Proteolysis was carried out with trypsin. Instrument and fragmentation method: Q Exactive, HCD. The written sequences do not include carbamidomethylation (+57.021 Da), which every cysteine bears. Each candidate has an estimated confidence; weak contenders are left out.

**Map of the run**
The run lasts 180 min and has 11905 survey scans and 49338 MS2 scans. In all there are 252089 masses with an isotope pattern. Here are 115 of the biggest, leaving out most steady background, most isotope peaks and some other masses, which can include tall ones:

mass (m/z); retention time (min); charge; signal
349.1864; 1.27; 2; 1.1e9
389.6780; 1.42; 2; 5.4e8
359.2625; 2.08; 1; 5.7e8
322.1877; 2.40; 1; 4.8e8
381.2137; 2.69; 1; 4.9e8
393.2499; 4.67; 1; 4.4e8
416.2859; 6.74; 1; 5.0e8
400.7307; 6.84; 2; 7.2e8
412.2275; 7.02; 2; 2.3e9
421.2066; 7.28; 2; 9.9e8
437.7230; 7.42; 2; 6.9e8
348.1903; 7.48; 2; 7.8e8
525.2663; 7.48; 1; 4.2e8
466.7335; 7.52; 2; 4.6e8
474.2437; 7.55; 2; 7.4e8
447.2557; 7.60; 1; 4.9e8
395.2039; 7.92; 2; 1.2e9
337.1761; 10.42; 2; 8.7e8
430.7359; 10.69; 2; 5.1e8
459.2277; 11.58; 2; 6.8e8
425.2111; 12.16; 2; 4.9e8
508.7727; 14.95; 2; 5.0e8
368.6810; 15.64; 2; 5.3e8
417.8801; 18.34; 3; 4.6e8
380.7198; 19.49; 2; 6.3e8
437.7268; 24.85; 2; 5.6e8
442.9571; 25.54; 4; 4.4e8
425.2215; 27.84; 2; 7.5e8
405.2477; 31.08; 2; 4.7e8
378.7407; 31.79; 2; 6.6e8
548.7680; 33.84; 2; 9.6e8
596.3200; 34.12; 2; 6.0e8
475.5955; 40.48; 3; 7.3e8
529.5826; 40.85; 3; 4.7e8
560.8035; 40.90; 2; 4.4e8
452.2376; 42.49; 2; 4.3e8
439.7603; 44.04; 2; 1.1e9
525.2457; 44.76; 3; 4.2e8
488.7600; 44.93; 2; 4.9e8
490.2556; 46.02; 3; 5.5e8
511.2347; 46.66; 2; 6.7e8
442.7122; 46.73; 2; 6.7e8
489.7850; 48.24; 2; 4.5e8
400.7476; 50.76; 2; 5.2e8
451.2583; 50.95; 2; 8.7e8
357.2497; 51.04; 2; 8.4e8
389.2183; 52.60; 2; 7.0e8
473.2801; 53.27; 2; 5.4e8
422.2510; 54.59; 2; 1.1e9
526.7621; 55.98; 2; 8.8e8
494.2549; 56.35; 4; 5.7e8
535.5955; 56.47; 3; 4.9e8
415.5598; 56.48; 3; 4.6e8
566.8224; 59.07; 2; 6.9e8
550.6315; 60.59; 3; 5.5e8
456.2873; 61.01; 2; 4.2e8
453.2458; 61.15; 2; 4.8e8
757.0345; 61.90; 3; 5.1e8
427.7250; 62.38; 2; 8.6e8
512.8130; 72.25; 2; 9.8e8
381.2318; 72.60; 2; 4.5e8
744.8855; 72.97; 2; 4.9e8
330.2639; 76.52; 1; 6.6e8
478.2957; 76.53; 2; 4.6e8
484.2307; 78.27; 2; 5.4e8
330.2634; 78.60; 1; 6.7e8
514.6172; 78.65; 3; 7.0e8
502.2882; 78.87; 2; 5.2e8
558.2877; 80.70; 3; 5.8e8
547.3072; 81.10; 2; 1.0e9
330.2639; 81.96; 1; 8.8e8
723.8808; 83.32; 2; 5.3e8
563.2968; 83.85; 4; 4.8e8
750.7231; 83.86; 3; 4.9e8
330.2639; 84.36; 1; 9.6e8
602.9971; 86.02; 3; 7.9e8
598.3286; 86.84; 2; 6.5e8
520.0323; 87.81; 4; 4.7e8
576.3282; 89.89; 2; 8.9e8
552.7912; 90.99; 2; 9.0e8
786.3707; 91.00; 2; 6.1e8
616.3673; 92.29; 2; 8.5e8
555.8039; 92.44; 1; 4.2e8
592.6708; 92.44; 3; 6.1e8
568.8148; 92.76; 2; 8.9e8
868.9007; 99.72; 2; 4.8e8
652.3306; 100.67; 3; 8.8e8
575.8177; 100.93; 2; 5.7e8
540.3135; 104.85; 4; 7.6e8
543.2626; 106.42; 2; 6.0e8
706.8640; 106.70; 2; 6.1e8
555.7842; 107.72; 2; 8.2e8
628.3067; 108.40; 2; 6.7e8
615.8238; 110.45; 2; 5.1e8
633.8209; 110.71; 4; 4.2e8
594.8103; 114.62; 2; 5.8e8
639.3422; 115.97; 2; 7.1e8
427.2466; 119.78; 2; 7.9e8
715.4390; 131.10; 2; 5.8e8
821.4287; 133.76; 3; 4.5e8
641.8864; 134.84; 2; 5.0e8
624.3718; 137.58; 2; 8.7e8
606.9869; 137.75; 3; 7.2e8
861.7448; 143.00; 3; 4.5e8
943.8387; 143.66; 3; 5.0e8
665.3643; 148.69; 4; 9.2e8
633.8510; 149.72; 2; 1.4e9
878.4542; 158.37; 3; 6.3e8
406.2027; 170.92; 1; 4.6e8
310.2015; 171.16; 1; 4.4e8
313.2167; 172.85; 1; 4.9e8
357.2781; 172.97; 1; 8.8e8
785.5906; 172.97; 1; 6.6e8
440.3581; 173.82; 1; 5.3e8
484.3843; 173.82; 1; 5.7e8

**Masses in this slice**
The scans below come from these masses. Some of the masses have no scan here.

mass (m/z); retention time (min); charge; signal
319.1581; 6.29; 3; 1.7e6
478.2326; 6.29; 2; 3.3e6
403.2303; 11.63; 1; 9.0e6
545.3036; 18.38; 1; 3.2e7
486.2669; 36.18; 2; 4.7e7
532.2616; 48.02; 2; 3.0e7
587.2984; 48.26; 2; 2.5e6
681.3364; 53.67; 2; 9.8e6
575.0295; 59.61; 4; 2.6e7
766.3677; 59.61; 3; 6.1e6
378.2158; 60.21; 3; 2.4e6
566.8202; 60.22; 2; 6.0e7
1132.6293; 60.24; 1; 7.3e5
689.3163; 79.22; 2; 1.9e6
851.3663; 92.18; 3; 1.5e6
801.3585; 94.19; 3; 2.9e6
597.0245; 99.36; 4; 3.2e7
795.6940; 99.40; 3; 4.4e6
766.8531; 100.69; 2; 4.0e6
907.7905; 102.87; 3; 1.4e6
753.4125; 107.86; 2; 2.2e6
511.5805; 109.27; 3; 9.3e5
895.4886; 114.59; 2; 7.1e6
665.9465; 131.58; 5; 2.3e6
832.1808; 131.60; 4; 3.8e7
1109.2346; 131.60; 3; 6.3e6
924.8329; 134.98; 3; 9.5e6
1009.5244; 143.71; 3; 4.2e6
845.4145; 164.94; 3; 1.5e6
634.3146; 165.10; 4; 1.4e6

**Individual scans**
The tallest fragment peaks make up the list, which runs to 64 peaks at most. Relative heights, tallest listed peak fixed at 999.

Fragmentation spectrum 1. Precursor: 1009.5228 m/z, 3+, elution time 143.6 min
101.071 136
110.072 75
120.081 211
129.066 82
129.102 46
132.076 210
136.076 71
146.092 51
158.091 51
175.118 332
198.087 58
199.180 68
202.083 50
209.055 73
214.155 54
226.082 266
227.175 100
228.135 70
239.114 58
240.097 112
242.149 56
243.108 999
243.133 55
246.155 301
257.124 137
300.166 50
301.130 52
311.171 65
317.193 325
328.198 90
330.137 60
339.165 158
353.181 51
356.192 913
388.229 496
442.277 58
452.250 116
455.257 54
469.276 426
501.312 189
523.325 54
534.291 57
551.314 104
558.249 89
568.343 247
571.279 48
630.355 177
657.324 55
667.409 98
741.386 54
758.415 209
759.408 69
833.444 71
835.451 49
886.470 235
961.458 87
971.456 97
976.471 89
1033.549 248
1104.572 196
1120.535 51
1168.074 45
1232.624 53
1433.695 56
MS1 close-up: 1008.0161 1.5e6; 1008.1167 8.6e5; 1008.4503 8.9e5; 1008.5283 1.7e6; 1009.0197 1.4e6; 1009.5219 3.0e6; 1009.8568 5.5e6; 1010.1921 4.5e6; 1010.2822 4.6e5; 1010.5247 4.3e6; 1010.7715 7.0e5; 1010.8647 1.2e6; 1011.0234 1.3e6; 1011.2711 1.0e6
Candidate peptides:
1) NQLLVVSDQQVQQLSNQAFQQEIAAAR (0.99)
Interpreted peaks: 175.118 = y1, 246.155 = y2, 317.193 = y3, 388.229 = y4, 501.312 = y5, 630.355 = y6, 758.415 = y7, 886.470 = y8, 1104.572 = y10, 1232.624 = y11, 243.108 = b2, 356.192 = b3, 469.276 = b4, 568.343 = b5, 667.409 = b6, 158.091 = y1-NH3, 300.166 = y3-NH3, 741.386 = y7-NH3, 226.082 = b2-NH3, 339.165 = b3-NH3, 452.250 = b4-NH3, 551.314 = b5-NH3, 328.198 = a3, 199.180 = int LL-CO, 202.083 = int SN, 214.155 = int QL-CO, 227.175 = int LL, 228.135 = int QV, 242.149 = int QL, 243.133 = int EI, 257.124 = int QQ, 330.137 = int SNQ, 101.071 = Imm-Q, 120.081 = Imm-F

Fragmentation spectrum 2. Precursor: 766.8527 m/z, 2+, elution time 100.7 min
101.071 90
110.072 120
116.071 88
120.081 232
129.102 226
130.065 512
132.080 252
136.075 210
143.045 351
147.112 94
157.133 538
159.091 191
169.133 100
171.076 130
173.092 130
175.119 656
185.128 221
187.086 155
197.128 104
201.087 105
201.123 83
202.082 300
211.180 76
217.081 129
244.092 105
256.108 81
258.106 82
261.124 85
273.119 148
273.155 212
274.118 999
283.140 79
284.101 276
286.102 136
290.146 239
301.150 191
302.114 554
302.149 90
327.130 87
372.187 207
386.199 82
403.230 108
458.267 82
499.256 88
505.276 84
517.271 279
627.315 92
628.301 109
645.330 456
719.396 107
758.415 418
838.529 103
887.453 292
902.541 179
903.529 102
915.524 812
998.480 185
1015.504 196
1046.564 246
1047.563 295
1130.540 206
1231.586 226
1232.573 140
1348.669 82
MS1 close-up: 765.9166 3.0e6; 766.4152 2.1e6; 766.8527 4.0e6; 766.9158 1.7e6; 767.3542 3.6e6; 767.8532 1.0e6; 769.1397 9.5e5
Candidate peptides:
1) DWTDQEIQNLDR (0.99)
Interpreted peaks: 175.119 = y1, 290.146 = y2, 403.230 = y3, 517.271 = y4, 645.330 = y5, 758.415 = y6, 887.453 = y7, 1015.504 = y8, 1130.540 = y9, 1231.586 = y10, 302.114 = b2, 273.119 = y2-NH3, 386.199 = y3-NH3, 499.256 = y4-H2O, 627.315 = y5-H2O, 628.301 = y5-NH3, 998.480 = y8-NH3, 284.101 = b2-H2O, 274.118 = a2, 217.081 = int TD, 244.092 = int DQ, 258.106 = int QE, 101.071 = Imm-Q, 159.091 = Imm-W

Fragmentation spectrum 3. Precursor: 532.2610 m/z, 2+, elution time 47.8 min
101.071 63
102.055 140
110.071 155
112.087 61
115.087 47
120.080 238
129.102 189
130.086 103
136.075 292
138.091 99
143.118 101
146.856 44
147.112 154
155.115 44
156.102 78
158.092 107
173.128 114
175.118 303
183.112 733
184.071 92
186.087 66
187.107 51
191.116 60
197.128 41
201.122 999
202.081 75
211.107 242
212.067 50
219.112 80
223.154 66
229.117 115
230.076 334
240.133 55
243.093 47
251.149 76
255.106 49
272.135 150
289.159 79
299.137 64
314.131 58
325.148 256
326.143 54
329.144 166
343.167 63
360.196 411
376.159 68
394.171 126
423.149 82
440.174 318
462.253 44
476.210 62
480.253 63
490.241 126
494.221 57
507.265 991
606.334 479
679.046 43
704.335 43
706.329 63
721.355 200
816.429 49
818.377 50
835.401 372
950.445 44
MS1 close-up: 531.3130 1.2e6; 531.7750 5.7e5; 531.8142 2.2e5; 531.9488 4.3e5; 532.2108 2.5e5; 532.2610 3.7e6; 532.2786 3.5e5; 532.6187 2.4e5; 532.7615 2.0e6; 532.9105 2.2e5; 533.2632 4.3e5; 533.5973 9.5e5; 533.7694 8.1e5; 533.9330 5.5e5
Candidate peptides:
1) EVNDVFANR (0.99)
Interpreted peaks: 175.118 = y1, 289.159 = y2, 360.196 = y3, 507.265 = y4, 606.334 = y5, 721.355 = y6, 835.401 = y7, 229.117 = b2, 158.092 = y1-NH3, 272.135 = y2-NH3, 343.167 = y3-NH3, 490.241 = y4-NH3, 818.377 = y7-NH3, 211.107 = b2-H2O, 325.148 = b3-H2O, 440.174 = b4-H2O, 102.055 = a1, 201.122 = a2, 186.087 = int AN, 191.116 = int FA-CO, 202.081 = int ND-CO, 219.112 = int FA, 230.076 = int ND, 329.144 = int VND, 476.210 = int NDVF, 112.087 = Imm-R-NH3, 120.080 = Imm-F

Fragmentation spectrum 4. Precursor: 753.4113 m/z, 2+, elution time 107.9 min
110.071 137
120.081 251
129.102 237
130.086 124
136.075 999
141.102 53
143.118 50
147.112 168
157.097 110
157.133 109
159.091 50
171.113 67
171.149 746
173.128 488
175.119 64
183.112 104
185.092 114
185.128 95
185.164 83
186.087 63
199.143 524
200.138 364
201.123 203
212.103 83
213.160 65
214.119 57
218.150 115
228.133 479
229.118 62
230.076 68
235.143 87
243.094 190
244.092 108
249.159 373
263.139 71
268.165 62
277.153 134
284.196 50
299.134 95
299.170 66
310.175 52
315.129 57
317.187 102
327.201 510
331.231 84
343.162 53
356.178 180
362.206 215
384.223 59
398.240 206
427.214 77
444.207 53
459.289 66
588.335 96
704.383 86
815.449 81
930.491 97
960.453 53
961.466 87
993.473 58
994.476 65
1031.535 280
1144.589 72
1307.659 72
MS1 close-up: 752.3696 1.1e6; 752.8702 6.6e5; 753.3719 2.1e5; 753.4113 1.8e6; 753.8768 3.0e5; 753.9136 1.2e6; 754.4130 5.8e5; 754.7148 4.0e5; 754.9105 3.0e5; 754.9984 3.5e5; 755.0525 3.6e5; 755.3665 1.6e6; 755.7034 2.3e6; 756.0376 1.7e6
Candidate peptides:
1) VVYLTDNLEQLAK (0.99)
Interpreted peaks: 147.112 = y1, 218.150 = y2, 331.231 = y3, 459.289 = y4, 588.335 = y5, 815.449 = y7, 930.491 = y8, 1031.535 = y9, 1307.659 = y11, 199.143 = b2, 362.206 = b3, 129.102 = y1-H2O, 130.086 = y1-NH3, 200.138 = y2-H2O, 201.123 = y2-NH3, 171.149 = a2, 343.162 = int DNL, 444.207 = int LTDN, 136.075 = Imm-Y

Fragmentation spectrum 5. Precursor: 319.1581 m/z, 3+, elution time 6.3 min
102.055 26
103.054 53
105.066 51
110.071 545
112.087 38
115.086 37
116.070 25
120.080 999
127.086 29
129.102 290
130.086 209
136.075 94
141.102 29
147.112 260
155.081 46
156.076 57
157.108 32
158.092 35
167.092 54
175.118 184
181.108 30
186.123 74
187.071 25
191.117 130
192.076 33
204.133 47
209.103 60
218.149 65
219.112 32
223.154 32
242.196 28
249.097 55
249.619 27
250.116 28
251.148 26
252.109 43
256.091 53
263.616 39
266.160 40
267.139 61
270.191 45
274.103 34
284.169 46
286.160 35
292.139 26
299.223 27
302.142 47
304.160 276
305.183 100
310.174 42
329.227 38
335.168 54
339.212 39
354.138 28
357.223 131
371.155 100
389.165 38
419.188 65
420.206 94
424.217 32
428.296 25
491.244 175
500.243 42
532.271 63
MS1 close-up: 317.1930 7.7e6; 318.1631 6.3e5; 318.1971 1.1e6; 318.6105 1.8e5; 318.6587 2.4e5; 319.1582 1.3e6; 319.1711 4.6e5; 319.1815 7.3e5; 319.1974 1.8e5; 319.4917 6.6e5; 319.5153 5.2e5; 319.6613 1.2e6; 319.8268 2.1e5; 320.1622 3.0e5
Candidate peptides:
1) SQAHIDER (0.99)
Interpreted peaks: 175.118 = y1, 304.160 = y2, 419.188 = y3, 532.271 = y4, 335.168 = y5 2+, 157.108 = y1-H2O, 158.092 = y1-NH3, 102.055 = Imm-E, 110.071 = Imm-H, 112.087 = Imm-R-NH3

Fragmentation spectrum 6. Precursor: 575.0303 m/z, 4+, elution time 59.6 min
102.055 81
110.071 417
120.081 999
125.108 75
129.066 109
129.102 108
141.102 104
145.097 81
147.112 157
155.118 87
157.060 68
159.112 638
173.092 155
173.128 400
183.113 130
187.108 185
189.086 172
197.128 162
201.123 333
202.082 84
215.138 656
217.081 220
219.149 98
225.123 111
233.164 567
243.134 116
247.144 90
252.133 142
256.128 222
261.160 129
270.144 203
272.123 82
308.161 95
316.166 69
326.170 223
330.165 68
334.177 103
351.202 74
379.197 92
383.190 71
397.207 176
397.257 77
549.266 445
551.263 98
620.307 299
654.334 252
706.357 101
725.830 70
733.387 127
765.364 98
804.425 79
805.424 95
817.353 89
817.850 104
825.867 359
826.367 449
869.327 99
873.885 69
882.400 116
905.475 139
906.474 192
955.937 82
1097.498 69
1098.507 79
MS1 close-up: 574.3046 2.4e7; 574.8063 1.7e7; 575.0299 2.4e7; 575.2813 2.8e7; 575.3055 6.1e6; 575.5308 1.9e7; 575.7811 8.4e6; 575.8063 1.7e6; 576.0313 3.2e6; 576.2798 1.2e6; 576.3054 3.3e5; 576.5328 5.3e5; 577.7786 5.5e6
Candidate peptides:
1) LSSVFISNTNHAEDQPCHLK (0.90)
Interpreted peaks: 147.112 = y1, 397.257 = y3, 654.334 = y5, 1097.498 = y9, 825.867 = y14 2+, 882.400 = y15 2+, 955.937 = y16 2+, 201.123 = b2, 129.102 = y1-H2O, 765.364 = y6-NH3, 383.190 = y6-NH3 2+, 817.353 = y14-NH3 2+, 873.885 = y15-NH3 2+, 183.113 = b2-H2O, 270.144 = b3-H2O, 173.128 = a2, 316.166 = int SVF-H2O, 334.177 = int SVF, 102.055 = Imm-E, 110.071 = Imm-H, 120.081 = Imm-F, 817.850 = y14-NH3 2+ isotope, 826.367 = y14 2+ isotope, 1098.507 = y9 isotope

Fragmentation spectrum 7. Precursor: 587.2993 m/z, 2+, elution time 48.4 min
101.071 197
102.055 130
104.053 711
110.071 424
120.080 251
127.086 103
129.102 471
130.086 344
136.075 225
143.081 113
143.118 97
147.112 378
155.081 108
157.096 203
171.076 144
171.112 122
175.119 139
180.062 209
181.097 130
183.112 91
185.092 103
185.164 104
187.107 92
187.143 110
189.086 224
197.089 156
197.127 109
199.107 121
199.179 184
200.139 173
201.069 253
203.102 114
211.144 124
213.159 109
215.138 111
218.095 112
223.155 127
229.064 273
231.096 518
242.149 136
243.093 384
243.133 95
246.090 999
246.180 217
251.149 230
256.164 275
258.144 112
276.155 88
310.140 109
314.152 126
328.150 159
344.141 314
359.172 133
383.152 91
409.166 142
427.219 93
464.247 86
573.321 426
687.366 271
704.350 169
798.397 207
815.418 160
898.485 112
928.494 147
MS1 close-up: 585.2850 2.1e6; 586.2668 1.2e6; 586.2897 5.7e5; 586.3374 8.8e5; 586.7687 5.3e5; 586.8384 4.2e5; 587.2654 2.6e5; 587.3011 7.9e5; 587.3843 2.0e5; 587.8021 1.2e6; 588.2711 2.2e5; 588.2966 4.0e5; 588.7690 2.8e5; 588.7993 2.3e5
Candidate peptides:
1) MNIQNPTEVK (0.99)
Interpreted peaks: 147.112 = y1, 246.180 = y2, 573.321 = y5, 687.366 = y6, 815.418 = y7, 928.494 = y8, 246.090 = b2, 359.172 = b3, 129.102 = y1-H2O, 130.086 = y1-NH3, 798.397 = y7-NH3, 229.064 = b2-NH3, 218.095 = a2, 310.140 = int PTE-H2O, 328.150 = int PTE, 427.219 = int PTEV, 101.071 = Imm-Q, 102.055 = Imm-E, 104.053 = Imm-M

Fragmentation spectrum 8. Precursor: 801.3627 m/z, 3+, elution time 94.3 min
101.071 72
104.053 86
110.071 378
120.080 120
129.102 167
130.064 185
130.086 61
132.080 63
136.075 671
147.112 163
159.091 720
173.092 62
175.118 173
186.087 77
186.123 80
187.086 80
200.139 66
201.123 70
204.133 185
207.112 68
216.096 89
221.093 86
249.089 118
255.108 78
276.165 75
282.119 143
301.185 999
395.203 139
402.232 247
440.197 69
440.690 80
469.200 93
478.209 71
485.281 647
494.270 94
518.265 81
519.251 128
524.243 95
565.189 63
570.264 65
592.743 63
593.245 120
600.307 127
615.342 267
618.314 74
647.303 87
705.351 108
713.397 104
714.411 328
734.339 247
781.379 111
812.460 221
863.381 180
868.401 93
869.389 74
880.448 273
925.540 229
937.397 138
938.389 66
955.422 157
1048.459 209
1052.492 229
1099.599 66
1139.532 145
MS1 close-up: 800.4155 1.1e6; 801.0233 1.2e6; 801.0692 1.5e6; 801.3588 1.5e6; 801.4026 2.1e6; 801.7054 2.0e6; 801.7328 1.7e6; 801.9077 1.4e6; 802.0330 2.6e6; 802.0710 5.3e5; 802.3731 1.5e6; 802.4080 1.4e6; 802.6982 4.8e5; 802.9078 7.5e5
Candidate peptides:
1) QDHFM[+15.9949]LHYNFPSYSVGETGR via the M+1 peak (0.70)
2) QDH[+15.9949]FMLHYNFPSYSVGETGR via the M+1 peak (0.05)
3) QDHFMLH[+15.9949]YNFPSYSVGETGR via the M+1 peak (0.05)
Same sequence; the site is what is uncertain.
Interpreted peaks for the first candidate: 175.118 = y1, 519.251 = y5, 618.314 = y6, 705.351 = y7, 868.401 = y8, 1052.492 = y10, 600.307 = y6-H2O, 592.743 = b9-H2O 2+, 593.245 = b9-NH3 2+, 101.071 = a1, 216.096 = a2, 104.053 = Imm-M, 110.071 = Imm-H, 120.080 = Imm-F, 136.075 = Imm-Y

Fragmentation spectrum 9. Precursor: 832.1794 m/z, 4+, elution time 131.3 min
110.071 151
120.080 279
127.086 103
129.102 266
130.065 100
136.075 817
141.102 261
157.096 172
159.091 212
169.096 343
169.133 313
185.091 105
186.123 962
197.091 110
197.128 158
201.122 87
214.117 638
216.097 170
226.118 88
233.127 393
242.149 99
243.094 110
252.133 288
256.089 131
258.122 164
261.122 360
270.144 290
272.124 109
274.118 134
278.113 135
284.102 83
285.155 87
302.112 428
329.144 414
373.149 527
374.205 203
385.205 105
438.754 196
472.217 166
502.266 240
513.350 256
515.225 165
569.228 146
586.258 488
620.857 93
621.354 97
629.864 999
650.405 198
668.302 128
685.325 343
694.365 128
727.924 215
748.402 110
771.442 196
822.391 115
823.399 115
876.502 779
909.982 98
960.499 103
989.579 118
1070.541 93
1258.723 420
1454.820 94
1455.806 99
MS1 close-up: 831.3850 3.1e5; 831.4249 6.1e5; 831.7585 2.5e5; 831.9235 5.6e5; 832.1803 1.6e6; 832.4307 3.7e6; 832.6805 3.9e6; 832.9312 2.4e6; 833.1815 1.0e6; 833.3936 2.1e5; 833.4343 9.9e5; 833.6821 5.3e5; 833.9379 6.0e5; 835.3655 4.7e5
Candidate peptides:
1) NVDWAVPYLQGYTNYSPVPATLPEHPLRK (0.90)
Interpreted peaks: 513.350 = y4, 650.405 = y5, 876.502 = y7, 438.754 = y7 2+, 989.579 = y8, 1258.723 = y11, 629.864 = y11 2+, 1454.820 = y13, 727.924 = y13 2+, 771.442 = y14 2+, 909.982 = y16 2+, 214.117 = b2, 329.144 = b3, 515.225 = b4, 586.258 = b5, 685.325 = b6, 129.102 = y1-H2O, 620.857 = y11-H2O 2+, 621.354 = y11-NH3 2+, 197.091 = b2-NH3, 569.228 = b5-NH3, 668.302 = b6-NH3, 186.123 = a2, 141.102 = int PA-CO, 157.096 = int SP-CO, 169.096 = int PA, 169.133 = int VP-CO, 185.091 = int SP, 197.128 = int VP, 216.097 = int TN, 233.127 = int PY-CO, 242.149 = int LQ, 252.133 = int PAT-H2O, 258.122 = int WA, 261.122 = int PY, 270.144 = int PAT, 274.118 = int DW-CO, 278.113 = int NY, 302.112 = int DW, 373.149 = int DWA, 374.205 = int PYL, 472.217 = int VDWA, 502.266 = int PYLQ, 110.071 = Imm-H, 136.075 = Imm-Y, 159.091 = Imm-W

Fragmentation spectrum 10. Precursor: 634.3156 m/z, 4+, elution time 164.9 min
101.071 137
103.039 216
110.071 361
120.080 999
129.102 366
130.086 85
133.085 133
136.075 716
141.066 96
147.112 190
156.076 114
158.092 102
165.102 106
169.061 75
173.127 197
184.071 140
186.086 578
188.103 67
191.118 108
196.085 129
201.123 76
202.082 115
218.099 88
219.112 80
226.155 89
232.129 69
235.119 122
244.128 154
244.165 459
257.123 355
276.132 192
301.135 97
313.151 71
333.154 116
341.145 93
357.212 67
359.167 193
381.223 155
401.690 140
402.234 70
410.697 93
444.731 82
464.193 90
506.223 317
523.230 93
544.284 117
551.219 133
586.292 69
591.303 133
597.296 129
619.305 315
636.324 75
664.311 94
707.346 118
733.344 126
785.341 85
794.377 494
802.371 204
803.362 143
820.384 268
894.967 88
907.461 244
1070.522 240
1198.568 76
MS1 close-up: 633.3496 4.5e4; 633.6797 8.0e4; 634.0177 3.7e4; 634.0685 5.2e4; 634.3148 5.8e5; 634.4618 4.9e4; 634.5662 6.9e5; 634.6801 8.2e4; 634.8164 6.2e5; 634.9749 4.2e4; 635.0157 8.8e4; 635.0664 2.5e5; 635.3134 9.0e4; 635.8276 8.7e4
Candidate peptides:
1) KDDFINSIANAFQYISYYHPK (0.99)
Interpreted peaks: 147.112 = y1, 244.165 = y2, 381.223 = y3, 191.118 = y3 2+, 544.284 = y4, 707.346 = y5, 794.377 = y6, 907.461 = y7, 1070.522 = y8, 1198.568 = y9, 244.128 = b2, 506.223 = b4, 619.305 = b5, 733.344 = b6, 820.384 = b7, 410.697 = b7 2+, 129.102 = y1-H2O, 130.086 = y1-NH3, 226.155 = y2-H2O, 341.145 = b3-H2O, 802.371 = b7-H2O, 803.362 = b7-NH3, 401.690 = b7-H2O 2+, 586.292 = b11-H2O 2+, 158.092 = int AN-CO, 173.127 = int SI-CO, 184.071 = int NS-H2O, 186.086 = int AN, 201.123 = int SI, 202.082 = int NS, 219.112 = int AF, 235.119 = int HP, 257.123 = int ANA, 276.132 = int FQ, 333.154 = int NAF, 464.193 = int YYH, 551.219 = int SYYH, 101.071 = Imm-Q, 110.071 = Imm-H, 120.080 = Imm-F, 136.075 = Imm-Y

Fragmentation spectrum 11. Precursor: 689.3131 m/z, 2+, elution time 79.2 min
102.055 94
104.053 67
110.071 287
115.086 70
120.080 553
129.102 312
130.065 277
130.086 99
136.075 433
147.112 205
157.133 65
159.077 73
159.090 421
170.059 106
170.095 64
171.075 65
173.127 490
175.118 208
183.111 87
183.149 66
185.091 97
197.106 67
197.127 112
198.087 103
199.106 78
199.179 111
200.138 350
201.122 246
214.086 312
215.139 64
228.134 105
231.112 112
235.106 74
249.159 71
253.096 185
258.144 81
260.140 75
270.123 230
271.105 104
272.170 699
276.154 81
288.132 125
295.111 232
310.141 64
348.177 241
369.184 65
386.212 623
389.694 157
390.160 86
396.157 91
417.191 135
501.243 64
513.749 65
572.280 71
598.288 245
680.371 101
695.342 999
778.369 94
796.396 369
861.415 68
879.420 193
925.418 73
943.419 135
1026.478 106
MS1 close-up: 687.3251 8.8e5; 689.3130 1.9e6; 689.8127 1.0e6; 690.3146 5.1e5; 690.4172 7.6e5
Candidate peptides:
1) WTFM[+15.9949]TPPDGGPR (0.99)
Interpreted peaks: 175.118 = y1, 272.170 = y2, 386.212 = y4, 501.243 = y5, 598.288 = y6, 695.342 = y7, 348.177 = y7 2+, 796.396 = y8, 943.419 = y9, 288.132 = b2, 369.184 = y4-NH3, 778.369 = y8-H2O, 389.694 = y8-H2O 2+, 925.418 = y9-H2O, 270.123 = b2-H2O, 417.191 = b3-H2O, 260.140 = a2, 199.106 = int TP, 295.111 = int FM[+15.9949], 310.141 = int PPD, 396.157 = int TFM[+15.9949], 104.053 = Imm-M, 120.080 = Imm-F, 159.090 = Imm-W

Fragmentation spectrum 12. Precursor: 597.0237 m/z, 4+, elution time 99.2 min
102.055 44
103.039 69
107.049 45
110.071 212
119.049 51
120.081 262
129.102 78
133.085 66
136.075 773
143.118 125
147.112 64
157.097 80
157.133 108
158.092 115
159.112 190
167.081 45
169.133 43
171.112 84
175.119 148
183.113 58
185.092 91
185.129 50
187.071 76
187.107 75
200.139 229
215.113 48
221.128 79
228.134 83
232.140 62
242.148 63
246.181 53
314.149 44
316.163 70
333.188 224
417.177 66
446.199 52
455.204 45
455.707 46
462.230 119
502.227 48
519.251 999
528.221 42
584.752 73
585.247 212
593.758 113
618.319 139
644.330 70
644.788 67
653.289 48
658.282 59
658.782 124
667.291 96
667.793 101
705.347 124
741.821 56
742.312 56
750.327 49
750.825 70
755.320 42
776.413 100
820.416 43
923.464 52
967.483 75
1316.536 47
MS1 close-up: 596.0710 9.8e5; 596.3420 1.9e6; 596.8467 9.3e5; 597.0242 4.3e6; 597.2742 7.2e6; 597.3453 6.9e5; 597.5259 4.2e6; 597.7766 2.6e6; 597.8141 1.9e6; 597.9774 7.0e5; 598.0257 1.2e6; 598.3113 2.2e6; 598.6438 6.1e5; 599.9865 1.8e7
Candidate peptides:
1) QDHFMLHYNFPSYSVGETGR (0.99)
Interpreted peaks: 175.119 = y1, 232.140 = y2, 333.188 = y3, 462.230 = y4, 519.251 = y5, 618.319 = y6, 705.347 = y7, 528.221 = b4, 455.204 = b7 2+, 593.758 = b9 2+, 667.291 = b10 2+, 158.092 = y1-NH3, 215.113 = y2-NH3, 316.163 = y3-NH3, 502.227 = y5-NH3, 755.320 = b6-NH3, 446.199 = b7-H2O 2+, 584.752 = b9-H2O 2+, 585.247 = b9-NH3 2+, 658.282 = b10-H2O 2+, 658.782 = b10-NH3 2+, 750.327 = b12-H2O 2+, 750.825 = b12-NH3 2+, 129.102 = int VG-CO, 157.097 = int VG, 159.112 = int SV-CO, 167.081 = int PS-H2O, 185.092 = int PS, 187.071 = int GE, 187.107 = int SV, 102.055 = Imm-E, 110.071 = Imm-H, 120.081 = Imm-F, 136.075 = Imm-Y, 455.707 = b7 2+ isotope, 667.793 = b10 2+ isotope

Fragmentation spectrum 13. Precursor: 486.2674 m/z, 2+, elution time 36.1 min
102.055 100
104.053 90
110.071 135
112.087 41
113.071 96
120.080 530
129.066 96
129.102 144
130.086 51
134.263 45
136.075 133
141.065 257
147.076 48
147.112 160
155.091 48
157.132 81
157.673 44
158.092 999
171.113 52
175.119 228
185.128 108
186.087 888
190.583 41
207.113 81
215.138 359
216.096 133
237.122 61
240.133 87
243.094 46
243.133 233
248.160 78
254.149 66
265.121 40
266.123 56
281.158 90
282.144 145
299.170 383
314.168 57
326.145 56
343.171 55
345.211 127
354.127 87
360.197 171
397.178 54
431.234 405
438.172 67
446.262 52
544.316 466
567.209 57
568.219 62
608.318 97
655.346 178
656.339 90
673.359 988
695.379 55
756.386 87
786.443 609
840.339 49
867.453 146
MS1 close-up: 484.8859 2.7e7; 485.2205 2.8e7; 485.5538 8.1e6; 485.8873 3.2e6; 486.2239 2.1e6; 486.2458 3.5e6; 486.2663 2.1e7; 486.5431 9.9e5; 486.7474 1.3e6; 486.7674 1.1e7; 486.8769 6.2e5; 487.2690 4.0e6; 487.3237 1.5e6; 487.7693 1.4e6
Candidate peptides:
1) NAIELAGQR (0.95)
Interpreted peaks: 175.119 = y1, 360.197 = y3, 431.234 = y4, 544.316 = y5, 673.359 = y6, 786.443 = y7, 186.087 = b2, 299.170 = b3, 343.171 = y3-NH3, 655.346 = y6-H2O, 656.339 = y6-NH3, 281.158 = b3-H2O, 282.144 = b3-NH3, 158.092 = a2, 129.066 = int AG, 157.132 = int AI-CO, 185.128 = int AI, 215.138 = int IE-CO, 243.133 = int IE, 314.168 = int AIE, 102.055 = Imm-E, 112.087 = Imm-R-NH3

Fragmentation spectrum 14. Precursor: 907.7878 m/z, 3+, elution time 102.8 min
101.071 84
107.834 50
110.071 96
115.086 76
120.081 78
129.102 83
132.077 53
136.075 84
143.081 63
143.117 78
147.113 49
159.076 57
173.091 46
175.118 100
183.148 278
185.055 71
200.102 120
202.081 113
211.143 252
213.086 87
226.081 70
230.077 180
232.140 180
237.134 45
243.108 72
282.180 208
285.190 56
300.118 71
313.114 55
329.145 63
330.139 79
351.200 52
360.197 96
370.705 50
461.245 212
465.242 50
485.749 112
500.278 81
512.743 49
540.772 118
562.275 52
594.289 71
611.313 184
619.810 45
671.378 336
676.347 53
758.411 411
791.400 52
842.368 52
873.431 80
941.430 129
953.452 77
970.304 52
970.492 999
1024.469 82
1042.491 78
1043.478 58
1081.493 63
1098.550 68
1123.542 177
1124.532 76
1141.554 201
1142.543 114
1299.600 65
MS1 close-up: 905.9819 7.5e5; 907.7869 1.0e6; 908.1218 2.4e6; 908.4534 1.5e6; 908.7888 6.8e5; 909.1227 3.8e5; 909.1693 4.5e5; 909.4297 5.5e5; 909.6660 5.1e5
Candidate peptides:
1) AAGLNDYHVTVPLASNQPDSPLTQGR (0.99)
Interpreted peaks: 175.118 = y1, 232.140 = y2, 360.197 = y3, 461.245 = y4, 671.378 = y6, 758.411 = y7, 873.431 = y8, 970.492 = y9, 485.749 = y9 2+, 1098.550 = y10, 143.081 = b2, 200.102 = b3, 842.368 = b8, 1042.491 = b10, 1141.554 = b11, 619.810 = b12 2+, 676.347 = b13 2+, 370.705 = y7-H2O 2+, 953.452 = y9-NH3, 540.772 = y10-H2O 2+, 1024.469 = b10-H2O, 512.743 = b10-H2O 2+, 1123.542 = b11-H2O, 1124.532 = b11-NH3, 562.275 = b11-H2O 2+, 115.086 = a2, 159.076 = int AS, 183.148 = int PL-CO, 202.081 = int SN, 211.143 = int PL, 213.086 = int PD, 230.077 = int ND, 237.134 = int HV, 243.108 = int NQ, 282.180 = int PLA, 300.118 = int PDS, 330.139 = int SNQ, 611.313 = int PLASNQ, 101.071 = Imm-Q, 110.071 = Imm-H, 136.075 = Imm-Y

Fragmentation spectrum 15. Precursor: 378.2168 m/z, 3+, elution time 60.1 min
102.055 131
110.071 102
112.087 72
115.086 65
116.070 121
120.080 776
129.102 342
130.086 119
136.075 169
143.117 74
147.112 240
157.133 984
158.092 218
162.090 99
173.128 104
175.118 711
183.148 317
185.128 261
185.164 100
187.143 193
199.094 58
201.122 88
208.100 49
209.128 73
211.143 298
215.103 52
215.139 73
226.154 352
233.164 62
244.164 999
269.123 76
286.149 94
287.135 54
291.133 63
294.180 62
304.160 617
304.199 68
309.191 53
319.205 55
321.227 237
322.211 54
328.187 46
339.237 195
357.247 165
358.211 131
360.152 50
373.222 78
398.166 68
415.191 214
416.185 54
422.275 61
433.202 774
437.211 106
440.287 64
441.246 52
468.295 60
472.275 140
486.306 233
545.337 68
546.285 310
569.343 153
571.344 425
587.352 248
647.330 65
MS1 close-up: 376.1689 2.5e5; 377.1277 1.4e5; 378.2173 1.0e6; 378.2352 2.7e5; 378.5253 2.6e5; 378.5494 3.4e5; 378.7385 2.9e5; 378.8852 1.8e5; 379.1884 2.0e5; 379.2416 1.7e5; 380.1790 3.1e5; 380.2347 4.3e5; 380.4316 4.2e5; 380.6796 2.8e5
Candidate peptides:
1) KPLFTLEER (0.99)
Interpreted peaks: 175.118 = y1, 304.160 = y2, 433.202 = y3, 546.285 = y4, 647.330 = y5, 226.154 = b2, 339.237 = b3, 486.306 = b4, 587.352 = b5, 294.180 = b5 2+, 158.092 = y1-NH3, 286.149 = y2-H2O, 287.135 = y2-NH3, 415.191 = y3-H2O, 208.100 = y3-H2O 2+, 209.128 = b2-NH3, 321.227 = b3-H2O, 322.211 = b3-NH3, 468.295 = b4-H2O, 569.343 = b5-H2O, 183.148 = int PL-CO, 187.143 = int TL-CO, 211.143 = int PL, 215.139 = int TL, 358.211 = int PLF, 102.055 = Imm-E, 112.087 = Imm-R-NH3, 120.080 = Imm-F

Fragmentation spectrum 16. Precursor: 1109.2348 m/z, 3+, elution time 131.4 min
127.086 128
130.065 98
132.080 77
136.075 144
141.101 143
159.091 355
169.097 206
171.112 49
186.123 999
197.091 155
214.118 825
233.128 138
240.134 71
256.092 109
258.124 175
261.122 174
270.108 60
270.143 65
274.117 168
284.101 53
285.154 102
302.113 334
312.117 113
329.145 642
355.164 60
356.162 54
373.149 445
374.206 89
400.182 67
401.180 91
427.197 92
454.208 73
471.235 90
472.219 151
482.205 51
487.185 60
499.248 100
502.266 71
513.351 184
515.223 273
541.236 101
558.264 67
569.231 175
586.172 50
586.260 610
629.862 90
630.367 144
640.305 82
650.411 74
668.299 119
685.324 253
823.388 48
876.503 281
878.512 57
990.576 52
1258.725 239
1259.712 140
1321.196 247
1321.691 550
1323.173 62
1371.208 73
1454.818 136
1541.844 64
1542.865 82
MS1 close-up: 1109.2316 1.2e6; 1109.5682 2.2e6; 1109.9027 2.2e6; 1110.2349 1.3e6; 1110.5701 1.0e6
Same neutral mass as scan 9, in a different charge state and at about the same time. Shared peaks include that scan's b4, b5, b6, y4, y5, y7, y11 and y11 2+.
Candidate peptides:
1) NVDWAVPYLQGYTNYSPVPATLPEHPLRK (0.90)
Interpreted peaks: 513.351 = y4, 650.411 = y5, 876.503 = y7, 1258.725 = y11, 629.862 = y11 2+, 1321.196 = y23 2+, 214.118 = b2, 329.145 = b3, 515.223 = b4, 586.260 = b5, 685.324 = b6, 197.091 = b2-NH3, 312.117 = b3-NH3, 569.231 = b5-NH3, 668.299 = b6-NH3, 186.123 = a2, 558.264 = a5, 141.101 = int PA-CO, 169.097 = int PA, 171.112 = int AV, 233.128 = int PY-CO, 258.124 = int WA, 261.122 = int PY, 270.143 = int PAT, 274.117 = int DW-CO, 302.113 = int DW, 373.149 = int DWA, 374.206 = int PYL, 401.180 = int VDW, 472.219 = int VDWA, 502.266 = int PYLQ, 136.075 = Imm-Y, 159.091 = Imm-W, 1321.691 = y23 2+ isotope

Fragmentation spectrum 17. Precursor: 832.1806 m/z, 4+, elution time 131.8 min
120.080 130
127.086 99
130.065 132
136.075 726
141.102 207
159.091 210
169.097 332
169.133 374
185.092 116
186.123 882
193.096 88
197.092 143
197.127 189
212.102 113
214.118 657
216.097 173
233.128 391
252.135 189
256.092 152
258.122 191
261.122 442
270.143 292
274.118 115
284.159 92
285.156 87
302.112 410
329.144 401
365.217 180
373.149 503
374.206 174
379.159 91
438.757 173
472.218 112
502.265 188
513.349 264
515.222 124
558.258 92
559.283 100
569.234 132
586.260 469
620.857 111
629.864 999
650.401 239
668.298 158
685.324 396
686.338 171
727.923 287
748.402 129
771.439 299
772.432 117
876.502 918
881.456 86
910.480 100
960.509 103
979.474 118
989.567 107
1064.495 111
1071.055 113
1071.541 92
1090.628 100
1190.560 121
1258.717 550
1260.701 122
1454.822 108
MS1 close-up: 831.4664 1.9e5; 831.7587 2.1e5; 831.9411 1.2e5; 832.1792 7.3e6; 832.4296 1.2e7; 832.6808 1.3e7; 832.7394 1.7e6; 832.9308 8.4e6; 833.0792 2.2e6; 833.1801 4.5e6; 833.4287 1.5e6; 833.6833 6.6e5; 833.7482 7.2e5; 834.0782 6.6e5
The same precursor as scan 9. The peaks in common include scan 9's y5, y7, y7 2+, y11, y11 2+, y13, y13 2+ and y14 2+.
Candidate peptides:
1) NVDWAVPYLQGYTNYSPVPATLPEHPLRK (0.90)
Interpreted peaks: 513.349 = y4, 650.401 = y5, 876.502 = y7, 438.757 = y7 2+, 1090.628 = y9, 1258.717 = y11, 629.864 = y11 2+, 1454.822 = y13, 727.923 = y13 2+, 771.439 = y14 2+, 960.509 = y17 2+, 214.118 = b2, 329.144 = b3, 515.222 = b4, 586.260 = b5, 685.324 = b6, 620.857 = y11-H2O 2+, 197.092 = b2-NH3, 569.234 = b5-NH3, 668.298 = b6-NH3, 186.123 = a2, 141.102 = int PA-CO, 169.097 = int PA, 169.133 = int VP-CO, 185.092 = int SP, 197.127 = int VP, 216.097 = int TN, 233.128 = int PY-CO, 252.135 = int PAT-H2O, 258.122 = int WA, 261.122 = int PY, 270.143 = int PAT, 274.118 = int DW-CO, 284.159 = int SPV, 302.112 = int DW, 365.217 = int PVPA, 373.149 = int DWA, 374.206 = int PYL, 379.159 = int YTN, 472.218 = int VDWA, 502.265 = int PYLQ, 559.283 = int PYLQG, 136.075 = Imm-Y, 159.091 = Imm-W

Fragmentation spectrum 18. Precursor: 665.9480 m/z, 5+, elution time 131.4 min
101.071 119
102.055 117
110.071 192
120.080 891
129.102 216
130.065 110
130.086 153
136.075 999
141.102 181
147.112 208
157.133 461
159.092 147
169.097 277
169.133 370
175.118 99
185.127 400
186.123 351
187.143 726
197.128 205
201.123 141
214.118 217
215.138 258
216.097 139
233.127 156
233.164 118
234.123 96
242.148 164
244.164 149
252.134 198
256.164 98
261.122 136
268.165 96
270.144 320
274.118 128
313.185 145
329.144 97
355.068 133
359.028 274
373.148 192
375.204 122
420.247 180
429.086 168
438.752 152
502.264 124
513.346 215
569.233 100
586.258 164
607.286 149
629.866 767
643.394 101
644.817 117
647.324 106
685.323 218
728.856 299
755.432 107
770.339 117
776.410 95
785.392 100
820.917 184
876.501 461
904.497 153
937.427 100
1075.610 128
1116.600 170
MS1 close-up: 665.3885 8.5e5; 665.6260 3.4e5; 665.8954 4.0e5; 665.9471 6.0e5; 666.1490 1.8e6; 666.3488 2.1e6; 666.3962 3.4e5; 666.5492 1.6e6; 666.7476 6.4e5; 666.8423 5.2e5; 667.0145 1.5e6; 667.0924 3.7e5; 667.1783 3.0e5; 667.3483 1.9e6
Same neutral mass as scan 17, at another charge and at about the same time. The peaks in common include that scan's b2, b3, b5, b6, y4, y7, y7 2+ and y11 2+.
Candidate peptides:
1) NVDWAVPYLQGYTNYSPVPATLPEHPLRK (0.90)
Interpreted peaks: 147.112 = y1, 513.346 = y4, 876.501 = y7, 438.752 = y7 2+, 629.866 = y11 2+, 420.247 = y11 3+, 214.118 = b2, 329.144 = b3, 586.258 = b5, 685.323 = b6, 129.102 = y1-H2O, 130.086 = y1-NH3, 569.233 = b5-NH3, 186.123 = a2, 252.134 = int PAT-H2O, 268.165 = int AVP, 270.144 = int PAT, 373.148 = int DWA, 502.264 = int PYLQ, 101.071 = Imm-Q, 102.055 = Imm-E, 110.071 = Imm-H, 136.075 = Imm-Y, 159.092 = Imm-W

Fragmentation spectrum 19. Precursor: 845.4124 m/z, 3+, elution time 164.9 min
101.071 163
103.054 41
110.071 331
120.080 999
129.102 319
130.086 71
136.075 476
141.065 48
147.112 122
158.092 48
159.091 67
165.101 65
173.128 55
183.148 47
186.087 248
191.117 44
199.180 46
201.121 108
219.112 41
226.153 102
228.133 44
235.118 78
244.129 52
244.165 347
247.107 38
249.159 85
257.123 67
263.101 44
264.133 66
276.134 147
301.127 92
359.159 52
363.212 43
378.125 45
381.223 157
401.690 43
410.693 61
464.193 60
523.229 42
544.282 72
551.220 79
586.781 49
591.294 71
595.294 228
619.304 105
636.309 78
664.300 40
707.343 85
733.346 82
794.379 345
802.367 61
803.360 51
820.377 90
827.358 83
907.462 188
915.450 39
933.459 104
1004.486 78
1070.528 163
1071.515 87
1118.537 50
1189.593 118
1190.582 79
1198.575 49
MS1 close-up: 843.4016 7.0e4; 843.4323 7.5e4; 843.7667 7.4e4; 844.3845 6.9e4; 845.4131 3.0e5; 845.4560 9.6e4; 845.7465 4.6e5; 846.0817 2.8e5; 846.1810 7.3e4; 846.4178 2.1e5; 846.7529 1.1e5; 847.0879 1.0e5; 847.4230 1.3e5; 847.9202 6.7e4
The same neutral mass as scan 10, in a different charge state and at about the same time. Recurring here: that scan's y3, y3 2+, y4, y5, y6, y7, y8 and y9.
Candidate peptides:
1) KDDFINSIANAFQYISYYHPK (0.99)
Interpreted peaks: 147.112 = y1, 244.165 = y2, 381.223 = y3, 191.117 = y3 2+, 544.282 = y4, 707.343 = y5, 794.379 = y6, 907.462 = y7, 1070.528 = y8, 1198.575 = y9, 244.129 = b2, 359.159 = b3, 619.304 = b5, 733.346 = b6, 820.377 = b7, 410.693 = b7 2+, 933.459 = b8, 1004.486 = b9, 1118.537 = b10, 1189.593 = b11, 595.294 = b11 2+, 129.102 = y1-H2O, 130.086 = y1-NH3, 226.153 = y2-H2O, 363.212 = y3-H2O, 264.133 = y4-NH3 2+, 591.294 = y9-NH3 2+, 802.367 = b7-H2O, 803.360 = b7-NH3, 401.690 = b7-H2O 2+, 915.450 = b8-H2O, 586.781 = b11-NH3 2+, 158.092 = int AN-CO, 173.128 = int SI-CO, 186.087 = int AN, 201.121 = int SI, 219.112 = int AF, 228.133 = int IN, 235.118 = int HP, 257.123 = int ANA, 263.101 = int DF, 276.134 = int FQ, 301.127 = int YH, 378.125 = int DDF, 464.193 = int YYH, 551.220 = int SYYH, 101.071 = Imm-Q, 110.071 = Imm-H, 120.080 = Imm-F, 136.075 = Imm-Y

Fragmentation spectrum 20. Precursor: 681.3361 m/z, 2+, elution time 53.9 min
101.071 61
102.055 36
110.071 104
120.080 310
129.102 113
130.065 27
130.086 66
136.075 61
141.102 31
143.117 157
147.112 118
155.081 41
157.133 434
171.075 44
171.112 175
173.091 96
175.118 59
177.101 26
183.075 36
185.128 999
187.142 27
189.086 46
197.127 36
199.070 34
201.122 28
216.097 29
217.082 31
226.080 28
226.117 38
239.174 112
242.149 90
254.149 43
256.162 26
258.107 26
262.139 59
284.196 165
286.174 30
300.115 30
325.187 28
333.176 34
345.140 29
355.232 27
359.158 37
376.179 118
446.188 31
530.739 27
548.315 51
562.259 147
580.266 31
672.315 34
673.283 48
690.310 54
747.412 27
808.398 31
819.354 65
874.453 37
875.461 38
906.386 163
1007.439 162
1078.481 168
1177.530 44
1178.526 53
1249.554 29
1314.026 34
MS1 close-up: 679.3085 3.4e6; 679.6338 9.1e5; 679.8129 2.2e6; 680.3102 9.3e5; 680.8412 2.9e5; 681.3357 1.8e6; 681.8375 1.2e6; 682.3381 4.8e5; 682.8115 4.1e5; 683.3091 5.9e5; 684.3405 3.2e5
Candidate peptides:
1) IAVATSEQWNDK (0.99)
Interpreted peaks: 147.112 = y1, 262.139 = y2, 376.179 = y3, 562.259 = y4, 690.310 = y5, 819.354 = y6, 906.386 = y7, 1007.439 = y8, 1078.481 = y9, 1177.530 = y10, 185.128 = b2, 284.196 = b3, 355.232 = b4, 129.102 = y1-H2O, 130.086 = y1-NH3, 359.158 = y3-NH3, 672.315 = y5-H2O, 673.283 = y5-NH3, 530.739 = y9-H2O 2+, 580.266 = y10-H2O 2+, 157.133 = a2, 143.117 = int AV-CO, 155.081 = int AT-H2O, 171.075 = int TS-H2O, 171.112 = int AV, 173.091 = int AT, 189.086 = int TS, 199.070 = int SE-H2O, 217.082 = int SE, 242.149 = int AVA, 258.107 = int EQ, 345.140 = int SEQ, 446.188 = int TSEQ, 101.071 = Imm-Q, 102.055 = Imm-E, 1178.526 = y10 isotope

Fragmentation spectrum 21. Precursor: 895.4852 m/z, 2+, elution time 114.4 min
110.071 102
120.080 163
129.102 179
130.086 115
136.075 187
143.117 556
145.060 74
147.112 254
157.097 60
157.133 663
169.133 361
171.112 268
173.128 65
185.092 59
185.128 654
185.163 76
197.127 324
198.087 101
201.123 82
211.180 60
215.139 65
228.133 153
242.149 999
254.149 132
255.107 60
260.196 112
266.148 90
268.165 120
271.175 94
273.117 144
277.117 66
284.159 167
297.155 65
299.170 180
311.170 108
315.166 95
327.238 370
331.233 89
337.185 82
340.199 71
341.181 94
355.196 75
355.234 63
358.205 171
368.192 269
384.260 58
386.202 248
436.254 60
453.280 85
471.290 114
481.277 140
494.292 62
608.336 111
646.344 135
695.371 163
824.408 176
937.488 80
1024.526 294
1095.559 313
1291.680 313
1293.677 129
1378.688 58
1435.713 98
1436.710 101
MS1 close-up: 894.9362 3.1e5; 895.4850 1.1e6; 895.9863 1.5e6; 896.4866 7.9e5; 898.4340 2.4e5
Candidate peptides:
1) AIGIGSPVASLESNYALK (0.99)
Interpreted peaks: 147.112 = y1, 260.196 = y2, 331.233 = y3, 494.292 = y4, 608.336 = y5, 695.371 = y6, 824.408 = y7, 937.488 = y8, 1024.526 = y9, 1095.559 = y10, 1291.680 = y12, 646.344 = y12 2+, 185.128 = b2, 242.149 = b3, 355.234 = b4, 129.102 = y1-H2O, 130.086 = y1-NH3, 481.277 = b6-H2O, 157.133 = a2, 327.238 = a4, 143.117 = int IG-CO, 145.060 = int GS, 157.097 = int SP-CO, 169.133 = int PV-CO, 171.112 = int IG, 173.128 = int SL-CO, 185.092 = int SP, 197.127 = int PV, 201.123 = int SL, 228.133 = int GIG, 266.148 = int SPV-H2O, 268.165 = int PVA, 284.159 = int SPV, 315.166 = int GIGS, 341.181 = int GSPV, 355.196 = int IGSP, 136.075 = Imm-Y

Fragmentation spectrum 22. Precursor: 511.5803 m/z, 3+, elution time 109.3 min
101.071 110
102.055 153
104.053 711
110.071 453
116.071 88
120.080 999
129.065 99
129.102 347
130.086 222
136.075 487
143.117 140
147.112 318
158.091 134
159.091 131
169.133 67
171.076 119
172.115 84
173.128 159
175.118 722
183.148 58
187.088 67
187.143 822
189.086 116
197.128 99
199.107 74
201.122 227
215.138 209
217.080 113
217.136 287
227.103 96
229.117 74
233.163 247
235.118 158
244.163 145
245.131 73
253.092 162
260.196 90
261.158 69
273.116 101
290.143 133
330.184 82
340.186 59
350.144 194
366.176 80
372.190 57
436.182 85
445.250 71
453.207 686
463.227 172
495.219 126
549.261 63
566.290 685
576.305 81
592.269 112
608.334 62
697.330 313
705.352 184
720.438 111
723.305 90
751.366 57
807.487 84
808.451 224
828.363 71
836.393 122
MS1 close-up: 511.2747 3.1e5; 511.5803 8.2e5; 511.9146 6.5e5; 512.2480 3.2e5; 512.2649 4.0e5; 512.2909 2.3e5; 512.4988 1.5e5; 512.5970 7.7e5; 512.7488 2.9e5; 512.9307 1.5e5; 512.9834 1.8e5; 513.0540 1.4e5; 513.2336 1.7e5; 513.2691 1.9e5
Candidate peptides:
1) LPHDIEMMLYDR (0.99)
Interpreted peaks: 175.118 = y1, 290.143 = y2, 453.207 = y3, 566.290 = y4, 697.330 = y5, 828.363 = y6, 463.227 = b4, 576.305 = b5, 705.352 = b6, 836.393 = b7, 158.091 = y1-NH3, 273.116 = y2-NH3, 436.182 = y3-NH3, 549.261 = y4-NH3, 183.148 = a2, 201.122 = int DI-CO, 217.136 = int ML-CO, 229.117 = int DI, 235.118 = int PH, 245.131 = int ML, 253.092 = int HD, 350.144 = int PHD, 366.176 = int HDI, 495.219 = int HDIE, 592.269 = int PHDIE, 723.305 = int PHDIEM, 102.055 = Imm-E, 104.053 = Imm-M, 110.071 = Imm-H, 136.075 = Imm-Y

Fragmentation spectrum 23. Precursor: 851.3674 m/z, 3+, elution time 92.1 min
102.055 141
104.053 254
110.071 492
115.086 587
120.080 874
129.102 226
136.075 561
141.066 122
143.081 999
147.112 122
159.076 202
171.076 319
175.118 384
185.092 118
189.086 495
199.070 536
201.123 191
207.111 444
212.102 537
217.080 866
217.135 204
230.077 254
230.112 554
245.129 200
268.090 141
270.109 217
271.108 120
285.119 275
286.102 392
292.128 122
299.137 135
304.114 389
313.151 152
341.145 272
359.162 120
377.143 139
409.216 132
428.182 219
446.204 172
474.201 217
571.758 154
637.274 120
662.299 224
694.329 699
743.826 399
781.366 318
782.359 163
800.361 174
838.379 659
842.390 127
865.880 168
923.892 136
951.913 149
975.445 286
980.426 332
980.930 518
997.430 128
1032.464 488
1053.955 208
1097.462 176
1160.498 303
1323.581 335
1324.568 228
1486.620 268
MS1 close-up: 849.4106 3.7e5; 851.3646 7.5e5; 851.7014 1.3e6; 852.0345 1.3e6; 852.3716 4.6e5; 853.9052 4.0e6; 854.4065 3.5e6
Candidate peptides:
1) AASESFGGDMIYYQGHGSPGMYAR (0.99)
Interpreted peaks: 175.118 = y1, 409.216 = y3, 299.137 = y5 2+, 694.329 = y6, 781.366 = y7, 838.379 = y8, 975.445 = y9, 1032.464 = y10, 1160.498 = y11, 1323.581 = y12, 662.299 = y12 2+, 1486.620 = y13, 743.826 = y13 2+, 800.361 = y14 2+, 865.880 = y15 2+, 951.913 = y17 2+, 980.426 = y18 2+, 1053.955 = y19 2+, 1097.462 = y20 2+, 143.081 = b2, 230.112 = b3, 571.758 = y11-H2O 2+, 212.102 = b3-H2O, 341.145 = b4-H2O, 428.182 = b5-H2O, 115.086 = a2, 141.066 = int AS-H2O, 159.076 = int AS, 185.092 = int SP, 189.086 = int SE-CO, 199.070 = int SE-H2O, 217.080 = int SE, 217.135 = int MI-CO, 230.077 = int GGD, 245.129 = int MI, 286.102 = int SES-H2O, 292.128 = int YQ, 304.114 = int SES, 377.143 = int FGGD, 102.055 = Imm-E, 104.053 = Imm-M, 110.071 = Imm-H, 120.080 = Imm-F, 136.075 = Imm-Y, 980.930 = y18 2+ isotope

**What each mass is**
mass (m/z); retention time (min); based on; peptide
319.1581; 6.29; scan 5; SQAHIDER
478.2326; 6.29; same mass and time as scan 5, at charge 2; SQAHIDER
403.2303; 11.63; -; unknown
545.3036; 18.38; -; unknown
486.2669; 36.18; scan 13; NAIELAGQR
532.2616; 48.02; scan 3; EVNDVFANR
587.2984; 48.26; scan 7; MNIQNPTEVK
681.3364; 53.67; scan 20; IAVATSEQWNDK
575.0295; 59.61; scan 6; LSSVFISNTNHAEDQPCHLK
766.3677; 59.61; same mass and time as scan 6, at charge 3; LSSVFISNTNHAEDQPCHLK
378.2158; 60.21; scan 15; KPLFTLEER
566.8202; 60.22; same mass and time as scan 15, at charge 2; KPLFTLEER
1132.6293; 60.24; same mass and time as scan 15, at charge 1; KPLFTLEER
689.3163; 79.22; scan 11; WTFM[+15.9949]TPPDGGPR
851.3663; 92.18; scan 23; AASESFGGDMIYYQGHGSPGMYAR
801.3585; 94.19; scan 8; QDHFM[+15.9949]LHYNFPSYSVGETGR via the M+1 peak (uncertain)
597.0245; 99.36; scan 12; QDHFMLHYNFPSYSVGETGR
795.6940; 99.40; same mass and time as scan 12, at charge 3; QDHFMLHYNFPSYSVGETGR
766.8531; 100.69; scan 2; DWTDQEIQNLDR
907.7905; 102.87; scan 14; AAGLNDYHVTVPLASNQPDSPLTQGR
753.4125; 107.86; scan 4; VVYLTDNLEQLAK
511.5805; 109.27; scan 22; LPHDIEMMLYDR
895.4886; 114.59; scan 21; AIGIGSPVASLESNYALK
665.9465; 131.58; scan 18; NVDWAVPYLQGYTNYSPVPATLPEHPLRK
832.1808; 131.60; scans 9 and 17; NVDWAVPYLQGYTNYSPVPATLPEHPLRK
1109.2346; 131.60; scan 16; NVDWAVPYLQGYTNYSPVPATLPEHPLRK
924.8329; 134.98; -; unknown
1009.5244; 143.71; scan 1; NQLLVVSDQQVQQLSNQAFQQEIAAAR
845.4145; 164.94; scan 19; KDDFINSIANAFQYISYYHPK
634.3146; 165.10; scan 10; KDDFINSIANAFQYISYYHPK